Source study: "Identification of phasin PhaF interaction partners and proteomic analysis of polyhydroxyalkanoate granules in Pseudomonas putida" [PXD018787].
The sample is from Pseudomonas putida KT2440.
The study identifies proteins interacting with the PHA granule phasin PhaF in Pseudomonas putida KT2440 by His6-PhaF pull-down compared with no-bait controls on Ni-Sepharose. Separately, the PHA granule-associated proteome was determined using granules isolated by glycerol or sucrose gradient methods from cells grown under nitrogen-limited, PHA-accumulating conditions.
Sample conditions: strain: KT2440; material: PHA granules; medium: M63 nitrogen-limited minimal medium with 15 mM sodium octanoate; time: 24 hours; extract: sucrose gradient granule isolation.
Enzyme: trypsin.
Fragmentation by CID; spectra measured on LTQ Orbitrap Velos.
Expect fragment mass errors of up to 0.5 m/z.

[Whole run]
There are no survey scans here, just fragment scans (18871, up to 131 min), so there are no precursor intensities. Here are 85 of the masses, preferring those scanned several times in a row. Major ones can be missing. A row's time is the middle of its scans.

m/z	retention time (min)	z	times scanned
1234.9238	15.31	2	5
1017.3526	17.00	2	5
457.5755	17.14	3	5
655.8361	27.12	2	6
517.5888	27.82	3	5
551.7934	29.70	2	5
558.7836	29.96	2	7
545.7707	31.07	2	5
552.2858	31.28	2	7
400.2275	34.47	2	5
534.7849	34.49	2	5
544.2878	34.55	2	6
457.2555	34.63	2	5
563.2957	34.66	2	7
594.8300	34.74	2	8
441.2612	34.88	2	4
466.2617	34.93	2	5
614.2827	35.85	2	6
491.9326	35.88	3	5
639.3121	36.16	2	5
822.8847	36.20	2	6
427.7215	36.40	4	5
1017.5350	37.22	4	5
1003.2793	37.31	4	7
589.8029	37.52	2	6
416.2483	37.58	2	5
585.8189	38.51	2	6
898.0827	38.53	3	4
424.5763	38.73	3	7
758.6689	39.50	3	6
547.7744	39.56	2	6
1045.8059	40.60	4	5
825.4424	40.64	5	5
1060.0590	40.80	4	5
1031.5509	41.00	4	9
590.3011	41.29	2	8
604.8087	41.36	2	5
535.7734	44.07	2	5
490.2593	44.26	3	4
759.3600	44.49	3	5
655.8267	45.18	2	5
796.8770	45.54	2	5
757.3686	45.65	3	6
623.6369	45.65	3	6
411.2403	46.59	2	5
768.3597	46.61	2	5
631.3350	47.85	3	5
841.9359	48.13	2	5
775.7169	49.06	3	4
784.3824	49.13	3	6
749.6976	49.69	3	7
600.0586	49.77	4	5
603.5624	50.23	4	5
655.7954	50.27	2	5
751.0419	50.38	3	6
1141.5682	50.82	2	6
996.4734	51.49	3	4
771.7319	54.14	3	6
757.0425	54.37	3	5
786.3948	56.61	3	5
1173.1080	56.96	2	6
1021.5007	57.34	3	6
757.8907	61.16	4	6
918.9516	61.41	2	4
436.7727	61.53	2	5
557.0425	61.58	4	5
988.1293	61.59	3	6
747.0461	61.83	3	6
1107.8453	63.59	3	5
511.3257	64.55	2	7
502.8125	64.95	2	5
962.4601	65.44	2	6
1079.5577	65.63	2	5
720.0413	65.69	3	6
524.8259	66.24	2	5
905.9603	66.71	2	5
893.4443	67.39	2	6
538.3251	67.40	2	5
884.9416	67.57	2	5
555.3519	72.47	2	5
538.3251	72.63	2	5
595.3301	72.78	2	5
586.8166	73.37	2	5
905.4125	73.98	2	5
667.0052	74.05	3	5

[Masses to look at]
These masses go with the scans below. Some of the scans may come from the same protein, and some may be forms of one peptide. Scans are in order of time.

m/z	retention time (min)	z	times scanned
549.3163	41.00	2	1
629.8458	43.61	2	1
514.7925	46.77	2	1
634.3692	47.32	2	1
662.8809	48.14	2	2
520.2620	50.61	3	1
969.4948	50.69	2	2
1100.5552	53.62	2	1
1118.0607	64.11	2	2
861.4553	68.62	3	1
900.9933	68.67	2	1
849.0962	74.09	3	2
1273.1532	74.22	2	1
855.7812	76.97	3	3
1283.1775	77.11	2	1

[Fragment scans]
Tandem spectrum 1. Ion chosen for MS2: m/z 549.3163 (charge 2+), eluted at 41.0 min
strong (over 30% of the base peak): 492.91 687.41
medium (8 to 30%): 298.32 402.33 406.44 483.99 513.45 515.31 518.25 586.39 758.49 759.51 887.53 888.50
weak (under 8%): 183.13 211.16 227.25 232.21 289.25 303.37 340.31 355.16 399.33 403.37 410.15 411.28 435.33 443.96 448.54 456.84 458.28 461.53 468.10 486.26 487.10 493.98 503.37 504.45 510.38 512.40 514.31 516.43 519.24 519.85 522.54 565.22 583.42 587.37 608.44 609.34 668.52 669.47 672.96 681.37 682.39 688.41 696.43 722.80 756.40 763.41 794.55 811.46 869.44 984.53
Suggested sequence: LPEATAIINR, 0.99
Protein: Dihydroorotate dehydrogenase (quinone) (pyrD, Q88L40)
Assigned peaks:
289.25: y2 +NR
402.33: y3 +I
515.31: y4 +I
586.39: y5 +A
687.41: y6 +T
758.49: y7 +A
887.53: y8 +E
984.53: y9 +P
492.91: y9²⁺
211.16: b2 +LP
340.31: b3 +E
411.28: b4 +A
512.40: b5 +T
583.42: b6 +A
696.43: b7 +I
669.47: y6-H2O
869.44: y8-H2O
483.99: y9-H2O²⁺
183.13: a2
403.37: y3 13C
516.43: y4 13C
587.37: y5 13C
688.41: y6 13C
759.51: y7 13C
888.50: y8 13C

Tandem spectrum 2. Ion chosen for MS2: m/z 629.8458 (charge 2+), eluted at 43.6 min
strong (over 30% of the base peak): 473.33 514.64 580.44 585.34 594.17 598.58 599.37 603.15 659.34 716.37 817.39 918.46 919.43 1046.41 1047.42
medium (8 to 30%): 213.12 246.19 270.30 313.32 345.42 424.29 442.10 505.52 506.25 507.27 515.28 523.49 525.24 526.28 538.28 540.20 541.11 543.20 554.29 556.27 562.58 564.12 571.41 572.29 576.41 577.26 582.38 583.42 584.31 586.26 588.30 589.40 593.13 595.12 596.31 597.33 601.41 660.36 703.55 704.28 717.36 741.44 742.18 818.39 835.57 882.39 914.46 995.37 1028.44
Suggested sequence: VLGATTGWQVAR, 0.99
Protein: Phenylalanine-4-hydroxylase (phhA, Q88EH3)
Assigned peaks:
246.19: y2 +AR
473.33: y4 +QV
659.34: y5 +W
716.37: y6 +G
817.39: y7 +T
918.46: y8 +T
1046.41: y10 +GA
580.44: y11²⁺ +L
213.12: b2 +VL
270.30: b3 +G
442.10: b5 +AT
543.20: b6 +T
914.46: b9 +GWQ
424.29: b5-H2O
525.24: b6-H2O
582.38: b7-H2O
660.36: y5 13C
717.36: y6 13C
818.39: y7 13C
919.43: y8 13C
1047.42: y10 13C

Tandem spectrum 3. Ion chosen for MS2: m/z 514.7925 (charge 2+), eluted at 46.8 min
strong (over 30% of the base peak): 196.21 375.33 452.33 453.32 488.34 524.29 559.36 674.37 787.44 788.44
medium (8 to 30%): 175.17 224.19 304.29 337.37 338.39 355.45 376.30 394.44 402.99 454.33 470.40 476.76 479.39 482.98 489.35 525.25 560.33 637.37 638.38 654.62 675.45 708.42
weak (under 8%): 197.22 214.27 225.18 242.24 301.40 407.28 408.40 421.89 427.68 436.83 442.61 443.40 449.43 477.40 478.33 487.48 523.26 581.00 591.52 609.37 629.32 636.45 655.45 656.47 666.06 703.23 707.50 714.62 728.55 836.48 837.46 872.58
Suggested sequence: QLLDALAER, 0.90
Protein: Dihydroorotate dehydrogenase (quinone) (pyrD, Q88L40)
Assigned peaks:
175.17: y1 +R
304.29: y2 +E
375.33: y3 +A
488.34: y4 +L
559.36: y5 +A
674.37: y6 +D
787.44: y7 +L
394.44: y7²⁺
242.24: b2 +QL
470.40: b4 +LD
224.19: b2-H2O
337.37: b3-H2O
452.33: b4-H2O
453.32: b4-NH3
523.26: b5-H2O
524.29: b5-NH3
636.45: b6-H2O
637.37: b6-NH3
707.50: b7-H2O
708.42: b7-NH3
836.48: b8-H2O
837.46: b8-NH3
214.27: a2
376.30: y3 13C
454.33: b4-NH3 13C
489.35: y4 13C
525.25: b5-NH3 13C
560.33: y5 13C
638.38: b6-NH3 13C
675.45: y6 13C
788.44: y7 13C

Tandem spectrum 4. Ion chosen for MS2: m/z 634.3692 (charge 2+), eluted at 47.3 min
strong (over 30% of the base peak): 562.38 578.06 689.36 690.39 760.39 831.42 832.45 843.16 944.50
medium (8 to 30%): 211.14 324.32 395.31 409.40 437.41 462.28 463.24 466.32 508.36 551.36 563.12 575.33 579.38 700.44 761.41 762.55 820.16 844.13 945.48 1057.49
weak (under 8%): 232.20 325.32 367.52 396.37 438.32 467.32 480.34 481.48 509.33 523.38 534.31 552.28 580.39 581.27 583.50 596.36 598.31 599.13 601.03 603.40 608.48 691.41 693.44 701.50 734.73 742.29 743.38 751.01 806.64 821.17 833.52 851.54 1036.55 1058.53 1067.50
Suggested sequence: LPIIAAGGITEGR, 0.99
Protein: Dihydroorotate dehydrogenase (quinone) (pyrD, Q88L40)
Assigned peaks:
232.20: y2 +GR
462.28: y4 +TE
575.33: y5 +I
689.36: y7 +GG
760.39: y8 +A
831.42: y9 +A
944.50: y10 +I
1057.49: y11 +I
578.06: y12²⁺ +P
211.14: b2 +LP
324.32: b3 +I
437.41: b4 +I
508.36: b5 +A
579.38: b6 +A
693.44: b8 +GG
806.64: b9 +I
1036.55: b11 +TE
742.29: y8-H2O
409.40: a4
480.34: a5
551.36: a6
608.48: a7
438.32: b4 13C
509.33: b5 13C
580.39: b6 13C
690.39: y7 13C
761.41: y8 13C
832.45: y9 13C
945.48: y10 13C
1058.53: y11 13C

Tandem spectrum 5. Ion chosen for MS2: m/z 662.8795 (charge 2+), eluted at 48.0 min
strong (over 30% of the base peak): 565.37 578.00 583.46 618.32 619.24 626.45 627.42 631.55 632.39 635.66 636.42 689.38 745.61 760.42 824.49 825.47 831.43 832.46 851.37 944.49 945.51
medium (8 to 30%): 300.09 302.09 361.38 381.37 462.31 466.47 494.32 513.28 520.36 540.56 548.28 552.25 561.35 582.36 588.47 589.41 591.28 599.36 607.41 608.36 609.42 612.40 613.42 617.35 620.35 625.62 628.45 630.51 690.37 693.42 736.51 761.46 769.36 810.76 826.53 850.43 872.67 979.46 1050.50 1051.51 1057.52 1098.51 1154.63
Compared with scan 4, this peptide measures about 57.02 Da heavier. Recurring here: scan 4's y4, y7, y8, y9, y10, y11 and y12²⁺. Moved by the same mass: that scan's b3 to 381.37, b4 to 494.32, b5 to 565.37, b6 to 636.42, y5 to 632.39 (y6 here).
Suggested sequence: (+57.02)-LPIIAAGGITEGR, 0.80; else anything else, 0.20
Protein: Dihydroorotate dehydrogenase (quinone) (pyrD, Q88L40), if the peptide is right
Assigned peaks:
462.31: y4
632.39: y6 +GI
689.38: y7 +G
760.42: y8 +A
831.43: y9 +A
944.49: y10 +I
1057.52: y11 +I
1154.63: y12 +P
578.00: y12²⁺
381.37: b3 +(+57.02)-LPI
494.32: b4 +I
565.37: b5 +A
636.42: b6 +A
693.42: b7 +G
690.37: y7 13C
761.46: y8 13C
832.46: y9 13C
945.51: y10 13C

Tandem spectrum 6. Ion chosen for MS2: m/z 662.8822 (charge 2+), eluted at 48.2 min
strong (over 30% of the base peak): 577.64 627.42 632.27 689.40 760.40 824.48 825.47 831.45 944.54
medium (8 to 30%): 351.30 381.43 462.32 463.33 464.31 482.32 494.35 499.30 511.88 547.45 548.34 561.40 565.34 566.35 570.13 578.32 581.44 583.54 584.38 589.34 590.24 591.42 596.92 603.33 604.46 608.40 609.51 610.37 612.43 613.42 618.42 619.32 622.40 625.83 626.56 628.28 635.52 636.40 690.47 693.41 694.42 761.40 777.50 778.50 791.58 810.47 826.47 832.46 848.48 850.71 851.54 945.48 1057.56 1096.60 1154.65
Compared with scan 4, the neutral mass is about 57.03 Da heavier. The peaks in common include scan 4's y4, y7, y8, y9, y10 and y11. Moved by the same mass: that scan's b4 to 494.35, b5 to 565.34, b6 to 636.40, y5 to 632.27 (y6 here).
Suggested sequence: (+57.02)-LPIIAAGGITEGR, 0.80; else anything else, 0.20
Protein: Dihydroorotate dehydrogenase (quinone) (pyrD, Q88L40), if the peptide is right
Assigned peaks:
462.32: y4
632.27: y6 +GI
689.40: y7 +G
760.40: y8 +A
831.45: y9 +A
944.54: y10 +I
1057.56: y11 +I
1154.65: y12 +P
494.35: b4
565.34: b5 +A
636.40: b6 +A
693.41: b7 +G
547.45: b5-H2O
618.42: b6-H2O
566.35: b5 13C
690.47: y7 13C
761.40: y8 13C
832.46: y9 13C
945.48: y10 13C

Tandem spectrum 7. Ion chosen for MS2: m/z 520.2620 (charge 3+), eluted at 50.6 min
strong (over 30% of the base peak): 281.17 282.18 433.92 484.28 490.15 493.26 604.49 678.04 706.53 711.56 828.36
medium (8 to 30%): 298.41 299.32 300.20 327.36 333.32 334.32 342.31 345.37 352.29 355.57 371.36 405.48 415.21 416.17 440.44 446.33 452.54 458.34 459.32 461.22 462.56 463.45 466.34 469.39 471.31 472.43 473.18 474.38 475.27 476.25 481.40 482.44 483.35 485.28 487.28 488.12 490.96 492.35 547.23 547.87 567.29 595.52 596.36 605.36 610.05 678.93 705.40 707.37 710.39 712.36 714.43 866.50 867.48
Suggested sequence: M(+15.99)GFNNLGVDHLLGR, 0.99
Protein: Dihydroorotate dehydrogenase (quinone) (pyrD, Q88L40)
Assigned peaks:
345.37: y3 +LGR
458.34: y4 +L
595.52: y5 +H
710.39: y6 +D
405.48: y7²⁺ +V
866.50: y8 +G
433.92: y8²⁺
490.15: y9²⁺ +L
604.49: y11²⁺ +NN
678.04: y12²⁺ +F
706.53: y13²⁺ +G
352.29: b3 +M(+15.99)GF
466.34: b4 +N
867.48: y8 13C

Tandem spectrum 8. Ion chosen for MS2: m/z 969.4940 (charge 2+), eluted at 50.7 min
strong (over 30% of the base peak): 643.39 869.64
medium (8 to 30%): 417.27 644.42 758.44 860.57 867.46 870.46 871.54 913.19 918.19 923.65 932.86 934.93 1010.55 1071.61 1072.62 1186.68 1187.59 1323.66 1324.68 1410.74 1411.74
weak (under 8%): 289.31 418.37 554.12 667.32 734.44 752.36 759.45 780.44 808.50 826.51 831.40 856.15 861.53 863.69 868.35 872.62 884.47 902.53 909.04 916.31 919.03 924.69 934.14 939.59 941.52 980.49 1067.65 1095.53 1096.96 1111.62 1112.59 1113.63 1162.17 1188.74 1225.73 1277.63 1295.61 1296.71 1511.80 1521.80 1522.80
Suggested sequence: LSPETSHDLSLDLIGAGGR, 0.99
Protein: Dihydroorotate dehydrogenase (quinone) (pyrD, Q88L40)
Assigned peaks:
289.31: y3 +GGR
417.27: y5 +GA
643.39: y7 +LI
758.44: y8 +D
871.54: y9 +L
1071.61: y11 +LS
1186.68: y12 +D
1323.66: y13 +H
1410.74: y14 +S
1511.80: y15 +T
869.64: y17²⁺ +PE
913.19: y18²⁺ +S
752.36: b7
867.46: b8 +D
980.49: b9 +L
1067.65: b10 +S
1295.61: b12 +LD
1521.80: b14 +LI
941.52: y10-NH3
860.57: y17-H2O²⁺
734.44: b7-H2O
1277.63: b12-H2O
418.37: y5 13C
644.42: y7 13C
759.45: y8 13C
868.35: b8 13C
872.62: y9 13C
1072.62: y11 13C
1296.71: b12 13C
1324.68: y13 13C
1411.74: y14 13C
1522.80: b14 13C

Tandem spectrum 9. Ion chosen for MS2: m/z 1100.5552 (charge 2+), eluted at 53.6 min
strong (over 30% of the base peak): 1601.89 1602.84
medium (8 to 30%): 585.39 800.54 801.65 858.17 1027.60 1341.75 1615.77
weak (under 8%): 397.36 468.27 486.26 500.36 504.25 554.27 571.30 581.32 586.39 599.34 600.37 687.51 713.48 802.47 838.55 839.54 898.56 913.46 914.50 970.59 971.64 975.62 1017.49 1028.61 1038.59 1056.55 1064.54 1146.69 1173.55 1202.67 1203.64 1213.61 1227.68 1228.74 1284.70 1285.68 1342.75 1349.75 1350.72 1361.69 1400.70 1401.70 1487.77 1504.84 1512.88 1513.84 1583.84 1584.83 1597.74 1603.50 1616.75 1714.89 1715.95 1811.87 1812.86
Suggested sequence: EGVEALPYGGEAGGLSGAPVLEK, 0.99
Protein: Dihydroorotate dehydrogenase (quinone) (pyrD, Q88L40)
Assigned peaks:
585.39: y5
713.48: y7 +GA
800.54: y8 +S
913.46: y9 +L
970.59: y10 +G
1027.60: y11 +G
1227.68: y13 +EA
1284.70: y14 +G
1341.75: y15 +G
1504.84: y16 +Y
1601.89: y17 +P
801.65: y17²⁺
1714.89: y18 +L
858.17: y18²⁺
486.26: b5
599.34: b6 +L
1173.55: b12
1400.70: b15 +GGL
1615.77: b18 +SGA
1811.87: b20 +PV
1583.84: y17-H2O
468.27: b5-H2O
581.32: b6-H2O
1597.74: b18-H2O
571.30: a6
1202.67: a13
586.39: y5 13C
600.37: b6 13C
914.50: y9 13C
971.64: y10 13C
1028.61: y11 13C
1228.74: y13 13C
1285.68: y14 13C
1342.75: y15 13C
1401.70: b15 13C
1602.84: y17 13C
1616.75: b18 13C
1715.95: y18 13C
1812.86: b20 13C

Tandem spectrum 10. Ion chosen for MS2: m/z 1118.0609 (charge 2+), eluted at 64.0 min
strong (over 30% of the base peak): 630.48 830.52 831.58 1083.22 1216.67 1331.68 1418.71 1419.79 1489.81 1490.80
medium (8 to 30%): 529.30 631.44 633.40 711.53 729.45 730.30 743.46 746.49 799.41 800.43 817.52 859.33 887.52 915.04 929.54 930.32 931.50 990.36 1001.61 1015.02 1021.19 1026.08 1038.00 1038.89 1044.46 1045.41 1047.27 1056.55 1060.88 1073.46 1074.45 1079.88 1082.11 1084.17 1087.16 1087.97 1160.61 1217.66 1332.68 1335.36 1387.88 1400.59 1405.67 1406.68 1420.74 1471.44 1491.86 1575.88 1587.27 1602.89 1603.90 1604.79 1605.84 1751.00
Suggested sequence: AANQTFLASDGDDVSLTQLLR, 0.99
Protein: UDP-sugar epimerase (wbpV, Q88LX4)
Assigned peaks:
529.30: y4
630.48: y5 +T
743.46: y6 +L
830.52: y7 +S
929.54: y8 +V
1216.67: y11 +GDD
1331.68: y12 +D
1418.71: y13 +S
1489.81: y14 +A
1602.89: y15 +L
1047.27: y19²⁺
633.40: b6
746.49: b7 +L
817.52: b8 +A
1405.67: b14
729.45: b7-NH3
799.41: b8-H2O
800.43: b8-NH3
887.52: b9-NH3
631.44: y5 13C
730.30: b7-NH3 13C
831.58: y7 13C
1217.66: y11 13C
1332.68: y12 13C
1406.68: b14 13C
1419.79: y13 13C
1490.80: y14 13C
1603.90: y15 13C

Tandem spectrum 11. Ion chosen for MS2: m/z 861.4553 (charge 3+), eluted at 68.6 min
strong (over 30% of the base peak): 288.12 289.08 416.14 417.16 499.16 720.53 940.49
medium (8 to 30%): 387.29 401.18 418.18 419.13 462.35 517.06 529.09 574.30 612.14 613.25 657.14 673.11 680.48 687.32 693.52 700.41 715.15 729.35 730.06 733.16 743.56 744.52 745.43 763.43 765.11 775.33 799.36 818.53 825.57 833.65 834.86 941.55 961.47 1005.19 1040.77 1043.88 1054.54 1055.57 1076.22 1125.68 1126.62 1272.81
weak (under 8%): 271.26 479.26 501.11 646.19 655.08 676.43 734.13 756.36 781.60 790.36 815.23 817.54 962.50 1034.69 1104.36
Suggested sequence: QPASLPVSVM(+15.99)GLNFANPVGLAAGLDK, 0.90
Protein: Dihydroorotate dehydrogenase (quinone) (pyrD, Q88L40)
Assigned peaks:
574.30: y6
288.12: y6²⁺
687.32: y7 +L
744.52: y8 +G
940.49: y10 +PV
1054.54: y11 +N
1125.68: y12 +A
1272.81: y13 +F
1043.88: y21²⁺
693.52: b7
729.35: b14²⁺
765.11: b15²⁺ +A
1005.19: b20²⁺
1040.77: b21²⁺ +A
1076.22: b22²⁺ +A
825.57: y9-H2O
1034.69: y21-H2O²⁺
479.26: b5-H2O
676.43: b7-NH3
763.43: b8-NH3
720.53: b14-H2O²⁺
745.43: y8 13C
941.55: y10 13C
1055.57: y11 13C
1126.62: y12 13C

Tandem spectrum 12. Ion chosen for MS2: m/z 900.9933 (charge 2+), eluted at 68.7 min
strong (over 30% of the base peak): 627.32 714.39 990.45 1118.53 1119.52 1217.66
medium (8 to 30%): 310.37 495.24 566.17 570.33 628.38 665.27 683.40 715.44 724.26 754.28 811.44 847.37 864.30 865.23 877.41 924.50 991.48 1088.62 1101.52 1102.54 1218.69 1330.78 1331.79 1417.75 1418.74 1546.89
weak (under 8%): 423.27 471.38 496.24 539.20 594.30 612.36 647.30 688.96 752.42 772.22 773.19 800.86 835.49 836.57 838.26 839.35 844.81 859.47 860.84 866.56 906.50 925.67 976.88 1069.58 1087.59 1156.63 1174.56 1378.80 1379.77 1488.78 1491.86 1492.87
Suggested sequence: IAAGASLVQIYSGFIYK, 0.99
Protein: Dihydroorotate dehydrogenase (quinone) (pyrD, Q88L40)
Assigned peaks:
423.27: y3 +IYK
570.33: y4 +F
627.32: y5 +G
714.39: y6 +S
877.41: y7 +Y
990.45: y8 +I
1118.53: y9 +Q
1217.66: y10 +V
1330.78: y11 +L
1417.75: y12 +S
1488.78: y13 +A
471.38: b6
683.40: b8 +LV
811.44: b9 +Q
924.50: b10 +I
1087.59: b11 +Y
1174.56: b12 +S
1378.80: b14 +GF
1491.86: b15 +I
859.47: y7-H2O
1101.52: y9-NH3
835.49: y16-H2O²⁺
566.17: b7-H2O
906.50: b10-H2O
1069.58: b11-H2O
1156.63: b12-H2O
628.38: y5 13C
715.44: y6 13C
925.67: b10 13C
991.48: y8 13C
1119.52: y9 13C
1218.69: y10 13C
1331.79: y11 13C
1379.77: b14 13C
1492.87: b15 13C

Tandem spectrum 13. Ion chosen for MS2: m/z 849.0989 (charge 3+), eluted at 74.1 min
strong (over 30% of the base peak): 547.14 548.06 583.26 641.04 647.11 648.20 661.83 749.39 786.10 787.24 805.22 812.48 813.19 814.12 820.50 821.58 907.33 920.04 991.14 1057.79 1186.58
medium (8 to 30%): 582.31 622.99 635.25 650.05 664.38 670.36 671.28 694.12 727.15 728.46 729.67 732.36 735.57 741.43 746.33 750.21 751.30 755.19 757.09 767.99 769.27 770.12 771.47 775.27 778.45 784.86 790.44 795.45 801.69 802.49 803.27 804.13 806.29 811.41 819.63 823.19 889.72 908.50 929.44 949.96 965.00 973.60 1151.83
Suggested sequence: DLGGASVAGIQAVTVADLSATTDWAR, 0.90
Protein: UDP-sugar epimerase (wbpV, Q88LX4)
Assigned peaks:
547.14: y4
648.20: y5 +T
749.39: y6 +T
907.33: y8 +SA
973.60: y19²⁺
671.28: b8
670.36: b15²⁺
949.96: b21²⁺
1057.79: b23²⁺ +TD
1186.58: b25²⁺ +WA
803.27: y7-NH3
991.14: b22-H2O²⁺
750.21: y6 13C
908.50: y8 13C

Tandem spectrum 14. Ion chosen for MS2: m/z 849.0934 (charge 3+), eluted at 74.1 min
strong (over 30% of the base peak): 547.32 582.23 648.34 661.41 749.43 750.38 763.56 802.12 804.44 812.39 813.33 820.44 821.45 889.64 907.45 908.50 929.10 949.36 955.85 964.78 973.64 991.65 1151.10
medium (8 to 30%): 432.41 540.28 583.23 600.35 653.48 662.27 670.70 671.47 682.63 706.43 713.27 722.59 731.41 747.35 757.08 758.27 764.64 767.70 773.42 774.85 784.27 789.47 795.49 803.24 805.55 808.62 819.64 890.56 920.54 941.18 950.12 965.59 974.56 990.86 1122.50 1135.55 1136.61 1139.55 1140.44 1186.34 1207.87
Same precursor as scan 13 and at about the same time. Recurring here: that scan's b15²⁺, b25²⁺, y4, y5, y6, y8 and y19²⁺.
Suggested sequence: DLGGASVAGIQAVTVADLSATTDWAR, 0.90
Protein: UDP-sugar epimerase (wbpV, Q88LX4)
Assigned peaks:
432.41: y3 +WAR
547.32: y4 +D
648.34: y5 +T
749.43: y6 +T
820.44: y7 +A
907.45: y8 +S
1135.55: y10 +DL
973.64: y19²⁺
600.35: b7
1139.55: b13
670.70: b15²⁺ +TV
763.56: b17²⁺ +AD
949.36: b21²⁺
1186.34: b25²⁺
731.41: y6-H2O
661.41: b15-H2O²⁺
750.38: y6 13C
821.45: y7 13C
908.50: y8 13C
1140.44: b13 13C

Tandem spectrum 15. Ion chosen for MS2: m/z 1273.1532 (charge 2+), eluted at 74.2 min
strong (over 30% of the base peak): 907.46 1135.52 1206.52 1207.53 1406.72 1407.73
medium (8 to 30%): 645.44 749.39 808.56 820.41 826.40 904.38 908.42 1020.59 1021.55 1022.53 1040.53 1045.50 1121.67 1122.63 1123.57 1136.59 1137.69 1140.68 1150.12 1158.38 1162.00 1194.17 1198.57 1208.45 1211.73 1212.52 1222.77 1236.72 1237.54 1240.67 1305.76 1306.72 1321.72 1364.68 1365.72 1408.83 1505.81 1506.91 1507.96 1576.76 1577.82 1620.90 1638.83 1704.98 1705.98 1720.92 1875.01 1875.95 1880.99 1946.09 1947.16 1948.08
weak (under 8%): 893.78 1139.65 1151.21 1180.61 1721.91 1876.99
Same neutral mass as scan 14, in a different charge state and at about the same time. Recurring here: scan 14's b13, y6, y7, y8 and y10.
Suggested sequence: DLGGASVAGIQAVTVADLSATTDWAR, 0.90
Protein: UDP-sugar epimerase (wbpV, Q88LX4)
Assigned peaks:
749.39: y6
820.41: y7 +A
907.46: y8 +S
1020.59: y9 +L
1135.52: y10 +D
1206.52: y11 +A
1305.76: y12 +V
1406.72: y13 +T
1505.81: y14 +V
1576.76: y15 +A
1704.98: y16 +Q
1875.01: y18 +GI
1946.09: y19 +A
1040.53: b12
1139.65: b13 +V
1240.67: b14 +T
1638.83: b18
1022.53: b12-H2O
1121.67: b13-H2O
1222.77: b14-H2O
1321.72: b15-H2O
1620.90: b18-H2O
1880.99: b21-NH3
908.42: y8 13C
1136.59: y10 13C
1207.53: y11 13C
1306.72: y12 13C
1407.73: y13 13C
1506.91: y14 13C
1577.82: y15 13C
1875.95: y18 13C

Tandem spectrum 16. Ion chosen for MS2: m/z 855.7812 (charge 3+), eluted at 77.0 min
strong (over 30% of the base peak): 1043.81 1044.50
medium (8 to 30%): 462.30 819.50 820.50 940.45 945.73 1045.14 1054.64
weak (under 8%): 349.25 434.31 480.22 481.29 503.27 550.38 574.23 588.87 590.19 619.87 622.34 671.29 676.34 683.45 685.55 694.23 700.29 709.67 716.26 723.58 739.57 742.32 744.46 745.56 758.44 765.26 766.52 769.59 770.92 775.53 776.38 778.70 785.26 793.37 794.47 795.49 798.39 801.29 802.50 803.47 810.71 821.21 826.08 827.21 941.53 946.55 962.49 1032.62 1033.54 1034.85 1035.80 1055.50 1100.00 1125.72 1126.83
Relative to scan 11, the neutral mass is about 17.02 Da lighter. The peaks in common include that scan's y6, y8, y10, y11, y12 and y21²⁺. Moved by the same mass: scan 11's b7 to 676.34.
Suggested sequence: (-17.03)-QPASLPVSVM(+15.99)GLNFANPVGLAAGLDK, 0.90
Protein: Dihydroorotate dehydrogenase (quinone) (pyrD, Q88L40)
Assigned peaks:
503.27: y5
574.23: y6 +A
744.46: y8 +GL
940.45: y10 +PV
1054.64: y11 +N
1125.72: y12 +A
945.73: y19²⁺
1043.81: y21²⁺ +PV
480.22: b5
676.34: b7 +PV
462.30: b5-H2O
481.29: b5 13C
941.53: y10 13C
1055.50: y11 13C

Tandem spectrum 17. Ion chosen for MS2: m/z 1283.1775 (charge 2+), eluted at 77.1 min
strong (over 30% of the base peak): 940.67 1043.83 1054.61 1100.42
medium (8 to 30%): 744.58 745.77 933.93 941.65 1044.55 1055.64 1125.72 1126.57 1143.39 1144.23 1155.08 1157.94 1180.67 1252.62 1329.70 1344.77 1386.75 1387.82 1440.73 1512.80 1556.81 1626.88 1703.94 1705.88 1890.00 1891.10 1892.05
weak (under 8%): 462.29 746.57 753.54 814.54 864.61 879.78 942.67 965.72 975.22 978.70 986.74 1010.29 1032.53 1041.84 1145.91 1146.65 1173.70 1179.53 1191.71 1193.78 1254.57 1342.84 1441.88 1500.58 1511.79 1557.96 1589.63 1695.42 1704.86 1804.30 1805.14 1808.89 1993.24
Same neutral mass as scan 16, in a different charge state and at about the same time. The peaks in common include that scan's y8, y10, y11, y12 and y21²⁺.
Suggested sequence: (-17.03)-QPASLPVSVM(+15.99)GLNFANPVGLAAGLDK, 0.90
Protein: Dihydroorotate dehydrogenase (quinone) (pyrD, Q88L40)
Assigned peaks:
744.58: y8
940.67: y10 +PV
1054.61: y11 +N
1125.72: y12 +A
1386.75: y14 +NF
1556.81: y16 +GL
1703.94: y17 +M(+15.99)
1890.00: y19 +SV
1043.83: y21²⁺ +PV
1100.42: y22²⁺ +L
1440.73: b14
1511.79: b15 +A
462.29: b5-H2O
1705.88: b17-NH3
941.65: y10 13C
1055.64: y11 13C
1126.57: y12 13C
1441.88: b14 13C
1557.96: y16 13C
1891.10: y19 13C

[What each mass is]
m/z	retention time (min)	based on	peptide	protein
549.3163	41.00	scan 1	LPEATAIINR	pyrD
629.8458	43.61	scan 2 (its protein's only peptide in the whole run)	VLGATTGWQVAR	phhA (rests on one peptide)
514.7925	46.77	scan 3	QLLDALAER	pyrD
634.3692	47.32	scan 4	LPIIAAGGITEGR	pyrD
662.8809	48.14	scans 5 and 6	(+57.02)-LPIIAAGGITEGR (uncertain)	pyrD, if the peptide is right
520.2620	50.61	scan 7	M(+15.99)GFNNLGVDHLLGR	pyrD
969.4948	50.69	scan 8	LSPETSHDLSLDLIGAGGR	pyrD
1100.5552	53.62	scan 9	EGVEALPYGGEAGGLSGAPVLEK	pyrD
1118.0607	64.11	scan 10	AANQTFLASDGDDVSLTQLLR	wbpV
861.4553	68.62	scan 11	QPASLPVSVM(+15.99)GLNFANPVGLAAGLDK	pyrD
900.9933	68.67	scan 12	IAAGASLVQIYSGFIYK	pyrD
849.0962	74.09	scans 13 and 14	DLGGASVAGIQAVTVADLSATTDWAR	wbpV
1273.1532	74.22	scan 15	DLGGASVAGIQAVTVADLSATTDWAR	wbpV
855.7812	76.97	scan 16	(-17.03)-QPASLPVSVM(+15.99)GLNFANPVGLAAGLDK	pyrD
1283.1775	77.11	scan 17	(-17.03)-QPASLPVSVM(+15.99)GLNFANPVGLAAGLDK	pyrD

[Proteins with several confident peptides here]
- Scans 1, 3, 4, 7, 8, 9, 11, 12, 16 and 17: 8 peptides of Dihydroorotate dehydrogenase (quinone) (pyrD, Q88L40). These scans cover residues 12-30, 40-65, 102-125, 191-199, 251-273, 289-301 and 307-323 of its 340 residues. Scans 5 and 6 may belong here too.
- Scans 10, 13, 14 and 15: 2 peptides of UDP-sugar epimerase (wbpV, Q88LX4). These scans cover residues 37-62 and 227-247 of its 323 residues.